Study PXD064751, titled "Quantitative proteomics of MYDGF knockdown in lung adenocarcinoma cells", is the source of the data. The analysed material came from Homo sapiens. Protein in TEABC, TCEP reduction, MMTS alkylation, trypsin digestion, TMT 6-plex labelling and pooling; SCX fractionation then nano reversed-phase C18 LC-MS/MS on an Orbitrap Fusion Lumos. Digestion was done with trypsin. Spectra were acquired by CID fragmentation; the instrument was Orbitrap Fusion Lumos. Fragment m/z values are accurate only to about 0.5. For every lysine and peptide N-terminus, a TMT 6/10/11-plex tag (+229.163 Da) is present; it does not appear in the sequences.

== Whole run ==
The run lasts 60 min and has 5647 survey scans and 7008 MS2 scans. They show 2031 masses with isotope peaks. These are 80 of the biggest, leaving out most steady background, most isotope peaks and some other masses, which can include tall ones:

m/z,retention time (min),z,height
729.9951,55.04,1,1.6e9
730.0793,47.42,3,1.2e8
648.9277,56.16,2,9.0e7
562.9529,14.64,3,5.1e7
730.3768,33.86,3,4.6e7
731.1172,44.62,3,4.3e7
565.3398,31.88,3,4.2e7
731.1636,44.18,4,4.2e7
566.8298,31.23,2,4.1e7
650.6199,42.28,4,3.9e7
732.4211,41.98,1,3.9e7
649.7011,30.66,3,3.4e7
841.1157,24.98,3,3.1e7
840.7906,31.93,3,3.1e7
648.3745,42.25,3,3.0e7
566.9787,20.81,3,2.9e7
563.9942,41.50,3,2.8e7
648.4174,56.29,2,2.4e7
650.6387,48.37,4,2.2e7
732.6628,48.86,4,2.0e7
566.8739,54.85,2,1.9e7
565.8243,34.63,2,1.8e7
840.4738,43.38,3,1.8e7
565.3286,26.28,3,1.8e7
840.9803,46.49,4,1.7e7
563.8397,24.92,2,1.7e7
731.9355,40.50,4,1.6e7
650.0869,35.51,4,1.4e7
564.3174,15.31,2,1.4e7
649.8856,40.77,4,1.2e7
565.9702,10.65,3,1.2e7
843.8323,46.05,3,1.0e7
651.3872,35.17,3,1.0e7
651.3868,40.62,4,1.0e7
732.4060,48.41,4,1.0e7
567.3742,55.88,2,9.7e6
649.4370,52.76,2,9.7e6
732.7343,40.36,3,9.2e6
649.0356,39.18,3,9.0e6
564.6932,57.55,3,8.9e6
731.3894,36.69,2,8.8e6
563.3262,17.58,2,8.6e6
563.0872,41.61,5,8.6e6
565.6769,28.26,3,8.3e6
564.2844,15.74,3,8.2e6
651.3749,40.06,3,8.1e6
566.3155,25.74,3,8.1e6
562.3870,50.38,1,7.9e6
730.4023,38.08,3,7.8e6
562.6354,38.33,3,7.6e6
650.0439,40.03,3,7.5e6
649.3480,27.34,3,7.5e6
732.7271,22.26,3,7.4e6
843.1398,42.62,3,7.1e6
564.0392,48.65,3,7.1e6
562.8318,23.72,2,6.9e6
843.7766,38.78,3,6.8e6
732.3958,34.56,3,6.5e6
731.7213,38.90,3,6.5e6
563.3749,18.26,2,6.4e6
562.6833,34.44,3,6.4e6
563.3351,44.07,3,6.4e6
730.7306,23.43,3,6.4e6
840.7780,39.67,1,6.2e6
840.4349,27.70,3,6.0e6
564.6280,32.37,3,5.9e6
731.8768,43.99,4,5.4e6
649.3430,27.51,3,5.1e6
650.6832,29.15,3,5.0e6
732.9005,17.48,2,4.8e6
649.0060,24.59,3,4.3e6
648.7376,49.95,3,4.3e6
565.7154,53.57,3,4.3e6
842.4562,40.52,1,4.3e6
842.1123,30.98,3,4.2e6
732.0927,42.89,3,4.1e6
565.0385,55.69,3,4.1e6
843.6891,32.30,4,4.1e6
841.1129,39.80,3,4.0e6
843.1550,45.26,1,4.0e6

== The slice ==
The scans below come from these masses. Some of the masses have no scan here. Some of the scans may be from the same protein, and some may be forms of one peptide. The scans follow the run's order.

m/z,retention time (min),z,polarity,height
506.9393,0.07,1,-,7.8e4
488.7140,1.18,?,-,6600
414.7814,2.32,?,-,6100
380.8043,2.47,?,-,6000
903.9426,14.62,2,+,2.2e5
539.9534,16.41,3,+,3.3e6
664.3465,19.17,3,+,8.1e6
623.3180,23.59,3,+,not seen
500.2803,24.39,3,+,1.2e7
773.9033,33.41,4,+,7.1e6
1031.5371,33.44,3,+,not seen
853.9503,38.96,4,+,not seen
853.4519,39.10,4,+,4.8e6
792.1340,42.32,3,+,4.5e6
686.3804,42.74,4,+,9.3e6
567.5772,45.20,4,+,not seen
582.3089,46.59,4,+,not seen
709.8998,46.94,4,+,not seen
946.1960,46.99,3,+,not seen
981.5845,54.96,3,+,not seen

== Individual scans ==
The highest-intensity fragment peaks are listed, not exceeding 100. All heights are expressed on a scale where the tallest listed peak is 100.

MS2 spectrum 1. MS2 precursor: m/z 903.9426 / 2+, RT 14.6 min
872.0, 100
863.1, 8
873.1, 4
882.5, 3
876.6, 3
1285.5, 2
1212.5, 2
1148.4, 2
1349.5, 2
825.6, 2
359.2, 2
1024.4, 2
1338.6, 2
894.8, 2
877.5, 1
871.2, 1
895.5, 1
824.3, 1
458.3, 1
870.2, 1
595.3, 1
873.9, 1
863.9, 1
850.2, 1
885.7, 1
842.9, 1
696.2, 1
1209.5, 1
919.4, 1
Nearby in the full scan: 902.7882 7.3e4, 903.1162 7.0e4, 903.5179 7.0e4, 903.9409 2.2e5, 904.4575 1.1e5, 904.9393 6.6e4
Matched peaks:
1212.5,y10
1024.4,b7
1209.5,b9
1338.6,b10
Candidates, best first:
* EVHTQAENAEFM[Oxidation]R - 0.90
Protein: Heme oxygenase 1 (HMOX1, P09601)

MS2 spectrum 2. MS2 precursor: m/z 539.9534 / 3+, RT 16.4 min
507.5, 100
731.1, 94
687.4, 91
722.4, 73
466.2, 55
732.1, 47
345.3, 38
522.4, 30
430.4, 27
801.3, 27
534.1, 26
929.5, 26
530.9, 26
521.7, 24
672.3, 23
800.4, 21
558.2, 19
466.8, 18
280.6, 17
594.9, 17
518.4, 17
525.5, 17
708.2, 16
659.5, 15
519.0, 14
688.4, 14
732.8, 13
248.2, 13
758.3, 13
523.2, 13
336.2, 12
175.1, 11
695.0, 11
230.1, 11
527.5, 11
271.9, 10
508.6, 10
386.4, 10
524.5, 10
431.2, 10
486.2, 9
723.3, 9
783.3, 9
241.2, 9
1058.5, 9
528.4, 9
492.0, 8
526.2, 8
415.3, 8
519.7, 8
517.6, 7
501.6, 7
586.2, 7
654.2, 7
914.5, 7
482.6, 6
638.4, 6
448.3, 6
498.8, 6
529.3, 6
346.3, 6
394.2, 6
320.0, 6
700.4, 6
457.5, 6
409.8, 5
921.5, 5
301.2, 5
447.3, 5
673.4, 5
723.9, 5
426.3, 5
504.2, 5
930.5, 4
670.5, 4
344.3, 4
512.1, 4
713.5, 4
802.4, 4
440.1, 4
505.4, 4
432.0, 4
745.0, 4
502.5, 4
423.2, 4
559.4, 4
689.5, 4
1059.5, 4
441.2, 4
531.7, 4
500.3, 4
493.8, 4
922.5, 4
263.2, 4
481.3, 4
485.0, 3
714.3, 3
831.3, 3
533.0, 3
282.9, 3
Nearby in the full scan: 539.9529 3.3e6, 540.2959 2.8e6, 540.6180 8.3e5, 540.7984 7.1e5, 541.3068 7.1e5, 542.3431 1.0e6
Matched peaks:
175.1,y1
280.6,y4(2+)
345.3,y5(2+)
409.8,y6(2+)
466.2,y7(2+)
530.9,y8(2+)
594.9,y9(2+)
659.5,y10(2+)
301.2,b1
430.4,b2
558.2,b3
687.4,b4
800.4,b5
929.5,b6
1058.5,b7
722.4,b10(2+)
534.1,p-H2O(3+)
559.4,b3+i
688.4,b4+i
930.5,b6+i
1059.5,b7+i
Candidates, best first:
* AQ[Deamidated]QELEEQTRR - 0.90
* AQQ[Deamidated]ELEEQTRR - 0.05
The site of the modification is ambiguous.
Protein: Moesin (MSN, P26038)

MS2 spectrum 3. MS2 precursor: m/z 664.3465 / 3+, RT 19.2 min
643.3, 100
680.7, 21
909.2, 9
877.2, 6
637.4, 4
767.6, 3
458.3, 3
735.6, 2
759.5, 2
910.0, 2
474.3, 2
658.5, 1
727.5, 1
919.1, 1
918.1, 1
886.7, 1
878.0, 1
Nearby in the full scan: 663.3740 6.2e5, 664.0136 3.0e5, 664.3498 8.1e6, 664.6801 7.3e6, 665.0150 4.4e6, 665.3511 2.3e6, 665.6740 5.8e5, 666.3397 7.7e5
Matched peaks:
767.6,y14(2+)
458.3,b2
909.2,b15(2+)
Candidates, best first:
* IDGGITGNM[Oxidation]RQEAIDR - 0.60
* something unlisted - 0.40
Protein: Chromodomain-helicase-DNA-binding protein 4 (CHD4, Q14839), if the peptide is right

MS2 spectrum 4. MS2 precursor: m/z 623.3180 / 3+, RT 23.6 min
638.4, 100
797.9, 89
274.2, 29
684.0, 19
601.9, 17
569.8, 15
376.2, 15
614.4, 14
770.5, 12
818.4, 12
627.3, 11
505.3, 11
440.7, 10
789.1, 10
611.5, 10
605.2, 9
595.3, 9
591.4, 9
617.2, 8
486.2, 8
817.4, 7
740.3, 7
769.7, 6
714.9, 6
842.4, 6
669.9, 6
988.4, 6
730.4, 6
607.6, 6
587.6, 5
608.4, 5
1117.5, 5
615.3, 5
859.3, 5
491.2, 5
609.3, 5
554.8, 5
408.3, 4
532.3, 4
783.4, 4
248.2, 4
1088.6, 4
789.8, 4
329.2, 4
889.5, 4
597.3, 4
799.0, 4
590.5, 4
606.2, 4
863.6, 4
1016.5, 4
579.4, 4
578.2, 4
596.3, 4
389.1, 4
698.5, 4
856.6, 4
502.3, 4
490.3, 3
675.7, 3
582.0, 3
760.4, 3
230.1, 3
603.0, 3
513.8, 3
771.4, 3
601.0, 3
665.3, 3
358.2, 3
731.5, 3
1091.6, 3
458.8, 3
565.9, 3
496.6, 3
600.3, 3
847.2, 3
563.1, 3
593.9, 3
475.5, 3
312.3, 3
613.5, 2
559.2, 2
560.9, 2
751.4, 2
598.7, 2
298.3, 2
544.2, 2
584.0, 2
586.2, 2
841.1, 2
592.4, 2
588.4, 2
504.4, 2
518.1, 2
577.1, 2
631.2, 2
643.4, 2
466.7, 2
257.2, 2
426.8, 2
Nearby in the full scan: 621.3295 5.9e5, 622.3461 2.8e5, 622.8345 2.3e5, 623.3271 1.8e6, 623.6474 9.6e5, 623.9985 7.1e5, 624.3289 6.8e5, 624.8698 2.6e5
Matched peaks:
274.2,y2
502.3,y4
730.4,y6
988.4,y8
1117.5,y9
358.2,b1
486.2,b2
751.4,b4
376.2,b4(2+)
440.7,b5(2+)
505.3,b6(2+)
569.8,b7(2+)
627.3,b8(2+)
684.0,b9(2+)
797.9,b11(2+)
614.4,y10-H2O(2+)
605.2,b3-H2O
789.1,b11-H2O(2+)
595.3,a3
606.2,b3-H2O+i
731.5,y6+i
Candidates, best first:
* QQHQEEEDILDVR - 0.99
Protein: G patch domain-containing protein 4 (GPATCH4, Q5T3I0)

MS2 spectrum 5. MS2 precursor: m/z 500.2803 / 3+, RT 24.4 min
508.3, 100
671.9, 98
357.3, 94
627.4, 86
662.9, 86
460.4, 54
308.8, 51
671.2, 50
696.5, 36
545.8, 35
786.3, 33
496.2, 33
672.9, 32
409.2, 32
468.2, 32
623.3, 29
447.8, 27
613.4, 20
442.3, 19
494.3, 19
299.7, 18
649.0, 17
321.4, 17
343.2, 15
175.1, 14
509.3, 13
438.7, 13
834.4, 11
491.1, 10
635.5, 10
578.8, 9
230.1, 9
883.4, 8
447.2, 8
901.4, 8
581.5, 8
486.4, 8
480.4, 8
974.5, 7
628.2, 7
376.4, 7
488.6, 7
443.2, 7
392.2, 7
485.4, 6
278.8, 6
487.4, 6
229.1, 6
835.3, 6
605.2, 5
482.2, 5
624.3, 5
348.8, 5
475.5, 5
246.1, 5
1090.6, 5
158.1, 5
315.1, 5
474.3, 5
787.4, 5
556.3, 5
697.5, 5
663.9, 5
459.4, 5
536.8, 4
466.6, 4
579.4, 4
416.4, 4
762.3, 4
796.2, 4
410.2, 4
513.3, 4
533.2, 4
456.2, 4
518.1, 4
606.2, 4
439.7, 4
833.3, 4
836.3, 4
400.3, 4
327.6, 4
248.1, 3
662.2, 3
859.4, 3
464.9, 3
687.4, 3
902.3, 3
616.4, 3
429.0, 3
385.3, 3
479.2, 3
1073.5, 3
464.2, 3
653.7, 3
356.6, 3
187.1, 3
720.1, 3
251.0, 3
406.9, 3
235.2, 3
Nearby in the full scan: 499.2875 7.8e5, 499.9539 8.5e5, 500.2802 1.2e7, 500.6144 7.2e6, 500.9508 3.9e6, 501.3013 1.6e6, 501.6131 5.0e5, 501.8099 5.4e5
Matched peaks:
175.1,y1
246.1,y2
409.2,y3
508.3,y4
623.3,y5
786.3,y6
901.4,y7
578.8,y9(2+)
343.2,b1
442.3,b2
299.7,b3(2+)
357.3,b4(2+)
438.7,b5(2+)
496.2,b6(2+)
1090.6,b7
545.8,b7(2+)
627.4,b8(2+)
662.9,b9(2+)
158.1,y1-NH3
229.1,y2-NH3
494.3,p-H2O(3+)
410.2,y3+i
443.2,b2+i
509.3,y4+i
624.3,y5+i
787.4,y6+i
902.3,y7+i
Candidates, best first:
* IVRDYDVYAR - 0.99
Protein: Choline-phosphate cytidylyltransferase A (PCYT1A, P49585) (or a close relative)

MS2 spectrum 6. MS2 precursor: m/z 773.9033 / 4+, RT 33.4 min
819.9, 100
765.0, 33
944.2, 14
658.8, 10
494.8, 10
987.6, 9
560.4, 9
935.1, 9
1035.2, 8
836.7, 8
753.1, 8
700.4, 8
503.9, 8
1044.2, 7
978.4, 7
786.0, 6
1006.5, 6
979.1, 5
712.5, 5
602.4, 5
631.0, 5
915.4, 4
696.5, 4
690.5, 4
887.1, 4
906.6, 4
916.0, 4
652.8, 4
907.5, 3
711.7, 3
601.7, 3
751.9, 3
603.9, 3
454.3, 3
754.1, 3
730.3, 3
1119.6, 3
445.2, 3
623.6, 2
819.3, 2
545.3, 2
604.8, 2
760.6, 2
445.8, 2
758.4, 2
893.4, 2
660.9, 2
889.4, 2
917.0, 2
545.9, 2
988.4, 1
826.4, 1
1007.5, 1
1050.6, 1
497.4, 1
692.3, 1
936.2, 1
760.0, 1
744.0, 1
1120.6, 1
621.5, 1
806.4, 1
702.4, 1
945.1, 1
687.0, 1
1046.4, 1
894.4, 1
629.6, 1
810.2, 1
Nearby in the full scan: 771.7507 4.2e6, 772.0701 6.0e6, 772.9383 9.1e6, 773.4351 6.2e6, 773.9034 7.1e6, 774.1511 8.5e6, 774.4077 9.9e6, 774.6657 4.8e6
Matched peaks:
836.7,y12(2+)
887.1,y13(2+)
915.4,y14(2+)
944.2,y15(2+)
987.6,y16(2+)
658.8,y16(3+)
1044.2,y17(2+)
1006.5,b7
1119.6,b8
560.4,b8(2+)
935.1,y15-H2O(2+)
1035.2,y17-H2O(2+)
1007.5,b7+i
1120.6,b8+i
Candidates, best first:
* DLYANTVLSGGTTM[Oxidation]YPGIADRM[Oxidation]QK - 0.99
Protein: Actin, cytoplasmic 2 (ACTG1, P63261) (or a close relative)

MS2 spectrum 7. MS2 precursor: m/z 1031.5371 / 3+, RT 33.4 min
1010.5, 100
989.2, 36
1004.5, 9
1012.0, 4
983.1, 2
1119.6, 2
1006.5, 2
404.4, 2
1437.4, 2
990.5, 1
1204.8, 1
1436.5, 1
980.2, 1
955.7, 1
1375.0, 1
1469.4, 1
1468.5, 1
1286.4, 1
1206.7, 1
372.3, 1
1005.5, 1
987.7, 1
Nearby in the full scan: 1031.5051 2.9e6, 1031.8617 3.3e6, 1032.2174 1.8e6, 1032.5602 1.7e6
Matched peaks:
1206.7,b9
Candidates, best first:
* DLYANTVLSGGTTM[Oxidation]YPGIADRM[Oxidation]QK - 0.60
* something unlisted - 0.40
Protein: Actin, cytoplasmic 2 (ACTG1, P63261) (or a close relative), if the peptide is right

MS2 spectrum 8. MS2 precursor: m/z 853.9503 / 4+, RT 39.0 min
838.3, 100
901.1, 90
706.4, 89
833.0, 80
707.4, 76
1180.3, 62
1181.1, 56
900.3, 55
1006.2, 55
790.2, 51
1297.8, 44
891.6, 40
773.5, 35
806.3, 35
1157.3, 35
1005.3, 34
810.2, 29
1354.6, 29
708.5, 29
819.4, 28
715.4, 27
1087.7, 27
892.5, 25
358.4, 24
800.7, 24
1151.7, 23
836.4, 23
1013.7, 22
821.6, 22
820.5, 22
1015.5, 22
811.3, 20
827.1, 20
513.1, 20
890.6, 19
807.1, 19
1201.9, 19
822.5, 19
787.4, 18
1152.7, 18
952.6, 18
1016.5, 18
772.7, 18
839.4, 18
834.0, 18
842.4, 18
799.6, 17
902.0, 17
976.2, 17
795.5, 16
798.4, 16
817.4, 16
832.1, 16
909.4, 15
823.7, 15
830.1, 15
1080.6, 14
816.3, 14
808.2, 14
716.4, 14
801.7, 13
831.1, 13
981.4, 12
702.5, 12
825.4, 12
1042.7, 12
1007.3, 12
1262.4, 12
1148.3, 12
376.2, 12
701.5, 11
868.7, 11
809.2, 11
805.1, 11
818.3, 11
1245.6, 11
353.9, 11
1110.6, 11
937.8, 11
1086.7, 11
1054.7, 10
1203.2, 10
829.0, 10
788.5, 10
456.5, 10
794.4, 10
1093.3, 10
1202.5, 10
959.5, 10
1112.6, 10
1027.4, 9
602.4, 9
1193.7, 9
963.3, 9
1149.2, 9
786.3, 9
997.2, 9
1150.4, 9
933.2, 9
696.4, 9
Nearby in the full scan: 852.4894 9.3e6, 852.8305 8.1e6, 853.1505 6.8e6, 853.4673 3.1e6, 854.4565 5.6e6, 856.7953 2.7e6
Matched peaks:
706.4,y6
819.4,y7
890.6,y8
1110.6,y10
602.4,b4
701.5,b5
901.1,b16(2+)
1006.2,b18(2+)
1087.7,b19(2+)
1180.3,b21(2+)
1262.4,b22(2+)
1297.8,b23(2+)
1245.6,b11-H2O
Candidates, best first:
* TTGIVMDSGDGVTHTVPIYEGYALPHAILR - 0.99
Protein: Actin, cytoplasmic 2 (ACTG1, P63261) (or a close relative)

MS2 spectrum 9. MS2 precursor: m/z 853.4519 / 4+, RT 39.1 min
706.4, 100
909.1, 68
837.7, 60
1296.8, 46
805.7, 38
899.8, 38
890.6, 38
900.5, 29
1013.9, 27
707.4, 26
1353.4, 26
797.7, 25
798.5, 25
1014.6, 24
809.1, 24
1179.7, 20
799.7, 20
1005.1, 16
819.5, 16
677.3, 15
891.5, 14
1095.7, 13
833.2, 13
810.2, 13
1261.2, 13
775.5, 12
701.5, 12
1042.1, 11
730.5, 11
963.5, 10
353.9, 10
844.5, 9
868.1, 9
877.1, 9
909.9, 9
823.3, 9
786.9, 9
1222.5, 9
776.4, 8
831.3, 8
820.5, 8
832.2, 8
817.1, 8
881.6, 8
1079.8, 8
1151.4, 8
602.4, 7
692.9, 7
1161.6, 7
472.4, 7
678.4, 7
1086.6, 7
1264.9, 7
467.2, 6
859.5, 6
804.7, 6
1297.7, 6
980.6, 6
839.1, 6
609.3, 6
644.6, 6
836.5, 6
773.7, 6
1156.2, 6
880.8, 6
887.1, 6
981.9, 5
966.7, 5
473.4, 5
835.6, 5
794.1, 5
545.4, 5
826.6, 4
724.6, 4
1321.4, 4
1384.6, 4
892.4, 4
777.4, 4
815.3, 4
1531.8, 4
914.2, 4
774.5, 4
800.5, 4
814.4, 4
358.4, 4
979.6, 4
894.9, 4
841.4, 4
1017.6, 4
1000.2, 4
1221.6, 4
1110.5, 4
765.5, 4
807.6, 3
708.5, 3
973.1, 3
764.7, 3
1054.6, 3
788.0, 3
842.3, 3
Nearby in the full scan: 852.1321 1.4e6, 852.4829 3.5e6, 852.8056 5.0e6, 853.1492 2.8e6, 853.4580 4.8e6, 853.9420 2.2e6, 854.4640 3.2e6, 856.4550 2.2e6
Against scan 8, the neutral mass is about 1.99 Da lighter. The peaks in common include that scan's b4, b5, y6, y7, y8 and y10.
Matched peaks:
472.4,y4
609.3,y5
706.4,y6
353.9,y6(2+)
819.5,y7
890.6,y8
1110.5,y10
1221.6,y11
1384.6,y12
966.7,y17(2+)
730.5,y20(3+)
602.4,b4
701.5,b5
963.5,b7
1222.5,b10
809.1,b14(2+)
859.5,b15(2+)
909.1,b16(2+)
1013.9,b18(2+)
1179.7,b21(2+)
1261.2,b22(2+)
1296.8,b23(2+)
1353.4,b24(2+)
1042.1,b28(3+)
899.8,b16-H2O(2+)
1005.1,b18-H2O(2+)
707.4,y6+i
820.5,y7+i
891.5,y8+i
Candidates, best first:
* TTGIVM[Oxidation]DSGDGVTHTVPIYE[Dehydrated]GYALPHAILR - 0.85
* something unlisted - 0.15
Protein: Actin, cytoplasmic 2 (ACTG1, P63261) (or a close relative)

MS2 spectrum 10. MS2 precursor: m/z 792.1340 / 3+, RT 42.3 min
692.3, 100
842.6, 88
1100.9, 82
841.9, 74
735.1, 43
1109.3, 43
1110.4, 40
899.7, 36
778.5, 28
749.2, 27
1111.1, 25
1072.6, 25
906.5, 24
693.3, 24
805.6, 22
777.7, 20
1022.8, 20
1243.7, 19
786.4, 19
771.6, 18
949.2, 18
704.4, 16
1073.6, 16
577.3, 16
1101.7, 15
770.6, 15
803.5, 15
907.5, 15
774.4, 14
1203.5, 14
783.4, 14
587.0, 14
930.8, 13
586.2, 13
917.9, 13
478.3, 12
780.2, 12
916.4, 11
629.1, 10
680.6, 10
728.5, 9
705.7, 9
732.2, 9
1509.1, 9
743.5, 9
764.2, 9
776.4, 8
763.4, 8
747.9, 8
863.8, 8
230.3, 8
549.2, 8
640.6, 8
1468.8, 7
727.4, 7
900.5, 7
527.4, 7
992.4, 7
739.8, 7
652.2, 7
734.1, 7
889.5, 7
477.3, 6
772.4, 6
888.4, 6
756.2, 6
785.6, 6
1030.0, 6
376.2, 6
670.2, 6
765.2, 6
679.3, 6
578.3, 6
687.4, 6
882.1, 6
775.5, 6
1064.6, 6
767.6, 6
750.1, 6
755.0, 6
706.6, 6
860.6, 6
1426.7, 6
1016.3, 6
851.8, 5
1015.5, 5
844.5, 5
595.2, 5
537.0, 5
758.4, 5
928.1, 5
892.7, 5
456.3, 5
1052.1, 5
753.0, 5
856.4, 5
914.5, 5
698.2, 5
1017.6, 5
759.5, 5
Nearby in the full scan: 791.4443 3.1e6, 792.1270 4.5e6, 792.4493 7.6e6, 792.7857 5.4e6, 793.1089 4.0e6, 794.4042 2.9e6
Matched peaks:
704.4,y4
803.5,y5
916.4,y6
1072.6,y8
586.2,y9(2+)
1468.8,y12
735.1,y12(2+)
841.9,y14(2+)
899.7,y15(2+)
949.2,y16(2+)
1022.8,y17(2+)
478.3,b2
577.3,b3
692.3,b4
906.5,b6
1203.5,b9
680.6,b11(2+)
1100.9,b17(2+)
687.4,y4-NH3
776.4,y13-H2O(2+)
889.5,b6-NH3
578.3,b3+i
693.3,b4+i
907.5,b6+i
1073.6,y8+i
Candidates, best first:
* TFVN[Deamidated]ITPAEVGVLVGKDR - 0.99
Protein: Profilin-1 (PFN1, P07737)

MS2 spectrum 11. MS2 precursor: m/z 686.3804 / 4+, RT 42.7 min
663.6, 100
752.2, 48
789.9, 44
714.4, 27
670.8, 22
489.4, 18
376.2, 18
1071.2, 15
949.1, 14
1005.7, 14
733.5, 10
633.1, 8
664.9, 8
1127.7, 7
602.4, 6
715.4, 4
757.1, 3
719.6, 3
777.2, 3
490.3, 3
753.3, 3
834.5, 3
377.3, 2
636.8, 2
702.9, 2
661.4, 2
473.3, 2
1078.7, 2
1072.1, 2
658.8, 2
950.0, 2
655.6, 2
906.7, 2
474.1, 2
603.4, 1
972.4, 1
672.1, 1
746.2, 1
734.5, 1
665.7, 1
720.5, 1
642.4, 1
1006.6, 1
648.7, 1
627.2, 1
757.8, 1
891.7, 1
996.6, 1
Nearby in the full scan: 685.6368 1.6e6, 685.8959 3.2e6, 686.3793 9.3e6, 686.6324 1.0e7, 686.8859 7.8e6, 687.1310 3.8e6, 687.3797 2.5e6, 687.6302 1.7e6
Matched peaks: no assignments
Candidates, best first: none found

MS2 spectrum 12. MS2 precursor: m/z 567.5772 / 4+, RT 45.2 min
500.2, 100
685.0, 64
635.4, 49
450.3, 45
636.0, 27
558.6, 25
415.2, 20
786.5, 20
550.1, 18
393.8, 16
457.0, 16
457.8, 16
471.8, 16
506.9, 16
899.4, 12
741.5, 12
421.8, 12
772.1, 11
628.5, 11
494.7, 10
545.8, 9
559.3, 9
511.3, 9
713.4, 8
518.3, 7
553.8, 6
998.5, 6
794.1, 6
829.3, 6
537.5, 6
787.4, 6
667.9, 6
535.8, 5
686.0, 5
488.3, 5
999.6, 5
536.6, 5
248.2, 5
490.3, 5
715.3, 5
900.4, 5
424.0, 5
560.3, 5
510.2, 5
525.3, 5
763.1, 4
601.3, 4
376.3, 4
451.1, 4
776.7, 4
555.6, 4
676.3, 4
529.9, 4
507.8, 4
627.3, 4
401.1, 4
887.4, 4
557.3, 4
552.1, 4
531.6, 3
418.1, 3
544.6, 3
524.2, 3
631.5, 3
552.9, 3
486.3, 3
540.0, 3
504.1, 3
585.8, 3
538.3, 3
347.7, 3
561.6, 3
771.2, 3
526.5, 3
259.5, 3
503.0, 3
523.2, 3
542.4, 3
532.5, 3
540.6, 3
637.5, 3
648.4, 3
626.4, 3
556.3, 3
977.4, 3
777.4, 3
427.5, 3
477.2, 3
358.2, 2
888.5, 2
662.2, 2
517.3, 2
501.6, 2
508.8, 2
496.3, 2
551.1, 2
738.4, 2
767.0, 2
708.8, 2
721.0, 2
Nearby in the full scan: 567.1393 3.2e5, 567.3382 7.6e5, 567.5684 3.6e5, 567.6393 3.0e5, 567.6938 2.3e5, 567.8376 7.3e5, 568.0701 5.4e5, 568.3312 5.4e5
Matched peaks:
376.3,y1
421.8,y4(2+)
506.9,y6(2+)
635.4,y8(2+)
457.0,y9(3+)
741.5,y10(2+)
494.7,y10(3+)
488.3,b2
601.3,b3
715.3,b4
786.5,b5
393.8,b5(2+)
998.5,b7
500.2,b7(2+)
628.5,b9(2+)
713.4,b11(2+)
450.3,y5(2+) or b6(2+)
685.0,y9(2+) or b10(2+)
899.4,y5 or b6
787.4,b5+i
Candidates, best first:
* EEINALVQELGFYRK - 0.99
Protein: Selenoprotein M (SELENOM, Q8WWX9)

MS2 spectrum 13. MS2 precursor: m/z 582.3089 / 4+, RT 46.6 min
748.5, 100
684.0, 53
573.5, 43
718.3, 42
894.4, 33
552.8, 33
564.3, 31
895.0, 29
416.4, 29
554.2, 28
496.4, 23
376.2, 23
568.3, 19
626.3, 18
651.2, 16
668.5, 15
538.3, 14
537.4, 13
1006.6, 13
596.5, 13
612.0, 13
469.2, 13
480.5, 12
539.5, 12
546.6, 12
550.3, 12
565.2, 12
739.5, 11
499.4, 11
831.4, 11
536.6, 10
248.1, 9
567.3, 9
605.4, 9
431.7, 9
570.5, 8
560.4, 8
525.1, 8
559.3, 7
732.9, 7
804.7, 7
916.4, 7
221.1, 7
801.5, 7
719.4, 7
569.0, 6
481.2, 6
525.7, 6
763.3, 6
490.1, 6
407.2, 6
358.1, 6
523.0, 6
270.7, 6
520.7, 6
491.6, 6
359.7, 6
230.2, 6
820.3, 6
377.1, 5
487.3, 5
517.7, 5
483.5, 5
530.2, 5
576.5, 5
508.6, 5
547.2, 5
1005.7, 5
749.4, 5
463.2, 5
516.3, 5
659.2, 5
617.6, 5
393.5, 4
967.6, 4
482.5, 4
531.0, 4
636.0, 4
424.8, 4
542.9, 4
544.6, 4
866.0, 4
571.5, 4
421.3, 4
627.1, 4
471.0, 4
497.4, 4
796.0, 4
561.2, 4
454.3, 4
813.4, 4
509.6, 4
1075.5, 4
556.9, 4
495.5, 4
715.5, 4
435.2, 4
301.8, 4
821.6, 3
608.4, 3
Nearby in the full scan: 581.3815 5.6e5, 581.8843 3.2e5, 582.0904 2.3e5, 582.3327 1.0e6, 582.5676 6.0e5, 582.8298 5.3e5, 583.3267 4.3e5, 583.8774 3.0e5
Matched peaks:
376.2,y1
596.5,y3
431.7,y5(2+)
496.4,y6(2+)
552.8,y7(2+)
626.3,y8(2+)
684.0,y9(2+)
748.5,y10(2+)
499.4,y10(3+)
605.4,b3
718.3,b4
831.4,b5
1075.5,b7
538.3,b7(2+)
612.0,b8(2+)
668.5,b9(2+)
894.4,b13(2+)
739.5,y10-H2O(2+)
719.4,b4+i
Candidates, best first:
* M[Oxidation]LDLLEDFLEHEGYK - 0.99
Protein: Chromodomain-helicase-DNA-binding protein 4 (CHD4, Q14839)

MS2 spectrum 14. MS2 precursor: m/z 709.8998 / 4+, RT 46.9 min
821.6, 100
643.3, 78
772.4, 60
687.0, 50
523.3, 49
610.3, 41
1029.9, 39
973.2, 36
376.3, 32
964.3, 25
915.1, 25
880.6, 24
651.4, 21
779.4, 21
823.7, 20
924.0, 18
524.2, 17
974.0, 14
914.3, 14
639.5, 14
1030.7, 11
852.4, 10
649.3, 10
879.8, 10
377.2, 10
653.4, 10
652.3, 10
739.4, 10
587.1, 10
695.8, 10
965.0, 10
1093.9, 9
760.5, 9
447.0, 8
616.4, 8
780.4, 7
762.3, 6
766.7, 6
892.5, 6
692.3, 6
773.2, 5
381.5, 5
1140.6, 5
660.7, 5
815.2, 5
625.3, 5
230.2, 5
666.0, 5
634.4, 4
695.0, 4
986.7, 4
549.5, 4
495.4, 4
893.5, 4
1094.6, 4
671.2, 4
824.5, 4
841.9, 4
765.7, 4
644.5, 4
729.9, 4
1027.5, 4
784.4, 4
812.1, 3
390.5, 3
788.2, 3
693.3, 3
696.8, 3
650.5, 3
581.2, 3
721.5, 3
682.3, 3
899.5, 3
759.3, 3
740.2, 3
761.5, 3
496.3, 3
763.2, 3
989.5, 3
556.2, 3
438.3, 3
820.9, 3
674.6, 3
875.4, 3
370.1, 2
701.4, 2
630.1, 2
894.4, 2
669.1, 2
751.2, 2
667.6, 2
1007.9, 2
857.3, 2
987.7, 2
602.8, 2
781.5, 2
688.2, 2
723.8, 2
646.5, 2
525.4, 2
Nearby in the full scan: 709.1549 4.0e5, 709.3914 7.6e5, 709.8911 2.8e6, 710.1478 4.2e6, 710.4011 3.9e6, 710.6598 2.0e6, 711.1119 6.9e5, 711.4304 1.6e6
Matched peaks:
376.3,y1
523.3,y2
651.4,y3
779.4,y4
892.5,y5
447.0,y5(2+)
823.7,b13(2+)
879.8,b14(2+)
924.0,b15(2+)
973.2,b16(2+)
1029.9,b17(2+)
1093.9,b18(2+)
852.4,b6-NH3
377.2,y1+i
524.2,y2+i
652.3,y3+i
780.4,y4+i
893.5,y5+i
Candidates, best first:
* AIDALREFNEEGALSVLQQFK - 0.99
Protein: Heterogeneous nuclear ribonucleoprotein R (HNRNPR, O43390)

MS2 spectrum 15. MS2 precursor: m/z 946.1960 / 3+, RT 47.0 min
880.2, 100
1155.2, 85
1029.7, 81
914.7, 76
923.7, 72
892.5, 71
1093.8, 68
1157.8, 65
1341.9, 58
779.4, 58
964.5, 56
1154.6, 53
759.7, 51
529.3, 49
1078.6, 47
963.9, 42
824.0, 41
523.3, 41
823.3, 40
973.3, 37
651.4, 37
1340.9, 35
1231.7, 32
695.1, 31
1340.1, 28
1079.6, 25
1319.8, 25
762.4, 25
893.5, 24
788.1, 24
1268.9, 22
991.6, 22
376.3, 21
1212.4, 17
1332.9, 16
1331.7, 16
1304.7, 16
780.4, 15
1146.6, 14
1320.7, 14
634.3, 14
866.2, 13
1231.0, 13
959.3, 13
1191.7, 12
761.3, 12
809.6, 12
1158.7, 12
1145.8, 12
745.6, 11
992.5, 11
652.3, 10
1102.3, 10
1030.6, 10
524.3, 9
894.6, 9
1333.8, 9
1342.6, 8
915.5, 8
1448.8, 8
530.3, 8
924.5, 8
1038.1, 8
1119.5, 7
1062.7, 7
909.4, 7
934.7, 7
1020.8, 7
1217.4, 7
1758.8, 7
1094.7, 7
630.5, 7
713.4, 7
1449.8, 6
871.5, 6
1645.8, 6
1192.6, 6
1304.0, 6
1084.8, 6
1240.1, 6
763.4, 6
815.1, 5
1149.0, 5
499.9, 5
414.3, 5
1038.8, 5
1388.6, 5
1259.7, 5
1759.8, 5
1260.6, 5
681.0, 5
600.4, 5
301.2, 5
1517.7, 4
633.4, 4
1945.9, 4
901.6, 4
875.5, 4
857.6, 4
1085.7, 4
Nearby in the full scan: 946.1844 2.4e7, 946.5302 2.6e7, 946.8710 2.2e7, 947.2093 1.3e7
The same neutral mass as scan 14, at another charge and at about the same time. Recurring here: that scan's b16(2+), b17(2+), b18(2+), y1, y2, y3, y4 and y5.
Matched peaks:
376.3,y1
523.3,y2
651.4,y3
779.4,y4
892.5,y5
991.6,y6
1078.6,y7
1191.7,y8
1319.8,y10
1448.8,y11
1062.7,y16(2+)
1154.6,y18(2+)
1212.4,y19(2+)
1268.9,y20(2+)
301.2,b1
414.3,b2
529.3,b3
600.4,b4
713.4,b5
499.9,b7(2+)
1259.7,b9
630.5,b9(2+)
695.1,b10(2+)
1517.7,b11
759.7,b11(2+)
788.1,b12(2+)
1645.8,b13
823.3,b13(2+)
1758.8,b14
880.2,b14(2+)
923.7,b15(2+)
973.3,b16(2+)
1029.7,b17(2+)
1093.8,b18(2+)
1157.8,b19(2+)
1231.0,b20(2+)
633.4,y3-H2O
634.3,y3-NH3
762.4,y4-NH3
875.5,y5-NH3
914.7,b15-H2O(2+)
1145.8,y18-H2O(2+) or b8
524.3,y2+i
530.3,b3+i
652.3,y3+i
763.4,y4-NH3+i
780.4,y4+i
893.5,y5+i
992.5,y6+i
1079.6,y7+i
1192.6,y8+i
1260.6,b9+i
1320.7,y10+i
1449.8,y11+i
1759.8,b14+i
Candidates, best first:
* AIDALREFNEEGALSVLQQFK - 0.99
Protein: Heterogeneous nuclear ribonucleoprotein R (HNRNPR, O43390)

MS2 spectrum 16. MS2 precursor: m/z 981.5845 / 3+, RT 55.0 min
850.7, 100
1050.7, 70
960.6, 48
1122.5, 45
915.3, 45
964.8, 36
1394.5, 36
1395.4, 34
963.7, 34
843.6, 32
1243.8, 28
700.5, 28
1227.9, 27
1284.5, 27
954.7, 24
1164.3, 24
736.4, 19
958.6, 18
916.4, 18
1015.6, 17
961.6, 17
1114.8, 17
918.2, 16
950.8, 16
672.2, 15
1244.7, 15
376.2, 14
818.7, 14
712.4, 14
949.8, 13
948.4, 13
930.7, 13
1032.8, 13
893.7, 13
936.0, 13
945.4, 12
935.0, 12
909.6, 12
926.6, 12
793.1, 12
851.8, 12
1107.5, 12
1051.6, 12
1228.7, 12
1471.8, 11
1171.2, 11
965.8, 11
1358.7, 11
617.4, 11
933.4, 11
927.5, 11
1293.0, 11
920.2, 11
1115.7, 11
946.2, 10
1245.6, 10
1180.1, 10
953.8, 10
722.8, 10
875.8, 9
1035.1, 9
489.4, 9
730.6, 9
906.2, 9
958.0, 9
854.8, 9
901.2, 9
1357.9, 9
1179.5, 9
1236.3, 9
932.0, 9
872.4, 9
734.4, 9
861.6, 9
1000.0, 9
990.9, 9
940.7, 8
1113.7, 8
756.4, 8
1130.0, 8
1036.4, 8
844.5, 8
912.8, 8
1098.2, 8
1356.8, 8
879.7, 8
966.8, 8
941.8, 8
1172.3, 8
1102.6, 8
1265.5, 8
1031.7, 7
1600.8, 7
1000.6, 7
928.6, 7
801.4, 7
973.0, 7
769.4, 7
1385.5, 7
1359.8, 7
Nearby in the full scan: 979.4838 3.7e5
Matched peaks:
376.2,y1
489.4,y2
617.4,y3
730.6,y4
843.6,y5
958.6,y6
1015.6,y7
1114.8,y8
1243.8,y9
1358.7,y10
1600.8,y12
1036.4,y14(2+)
1122.5,y16(2+)
1236.3,y18(2+)
1293.0,y19(2+)
700.5,b4
672.2,b8(2+)
793.1,b10(2+)
850.7,b11(2+)
915.3,b12(2+)
964.8,b13(2+)
1050.7,b15(2+)
1107.5,b16(2+)
1227.9,b18(2+)
906.2,b12-H2O(2+)
1098.2,b16-H2O(2+)
736.4,y11(2+) or b9(2+)
1471.8,y11 or b9
1115.7,y8+i
1244.7,y9+i
1359.8,y10+i
Candidates, best first:
* EILDTALKEIDEVGDLLQLK - 0.99
Protein: Serine palmitoyltransferase 2 (SPTLC2, O15270)

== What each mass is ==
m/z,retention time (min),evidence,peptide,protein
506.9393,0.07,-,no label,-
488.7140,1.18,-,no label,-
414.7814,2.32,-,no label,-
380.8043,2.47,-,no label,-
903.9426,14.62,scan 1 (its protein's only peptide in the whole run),EVHTQAENAEFM[Oxidation]R,HMOX1 (rests on one peptide)
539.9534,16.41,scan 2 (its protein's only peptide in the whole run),AQ[Deamidated]QELEEQTRR (site uncertain),MSN (rests on one peptide)
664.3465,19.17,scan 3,IDGGITGNM[Oxidation]RQEAIDR (uncertain),"CHD4, if the peptide is right"
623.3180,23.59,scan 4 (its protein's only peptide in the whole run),QQHQEEEDILDVR,GPATCH4 (rests on one peptide)
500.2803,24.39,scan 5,IVRDYDVYAR,PCYT1A (or a close relative)
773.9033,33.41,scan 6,DLYANTVLSGGTTM[Oxidation]YPGIADRM[Oxidation]QK,ACTG1 (or a close relative)
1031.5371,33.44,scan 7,DLYANTVLSGGTTM[Oxidation]YPGIADRM[Oxidation]QK (uncertain),"ACTG1 (or a close relative), if the peptide is right"
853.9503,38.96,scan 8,TTGIVMDSGDGVTHTVPIYEGYALPHAILR,ACTG1 (or a close relative)
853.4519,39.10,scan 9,TTGIVM[Oxidation]DSGDGVTHTVPIYE[Dehydrated]GYALPHAILR,ACTG1 (or a close relative)
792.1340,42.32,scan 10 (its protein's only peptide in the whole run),TFVN[Deamidated]ITPAEVGVLVGKDR,PFN1 (rests on one peptide)
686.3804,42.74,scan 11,no label,-
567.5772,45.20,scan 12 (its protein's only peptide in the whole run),EEINALVQELGFYRK,SELENOM (rests on one peptide)
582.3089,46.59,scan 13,M[Oxidation]LDLLEDFLEHEGYK,CHD4
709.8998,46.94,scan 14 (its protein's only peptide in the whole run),AIDALREFNEEGALSVLQQFK,HNRNPR (rests on one peptide)
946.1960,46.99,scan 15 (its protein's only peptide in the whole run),AIDALREFNEEGALSVLQQFK,HNRNPR (rests on one peptide)
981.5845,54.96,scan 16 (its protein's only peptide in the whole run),EILDTALKEIDEVGDLLQLK,SPTLC2 (rests on one peptide)

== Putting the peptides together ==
- Scans 6, 8 and 9: 2 peptides of Actin, cytoplasmic 2 (ACTG1, P63261). These scans cover residues 148-177 and 292-315 of its 375 residues. Each could also come from a close relative. Scan 7 may belong here too.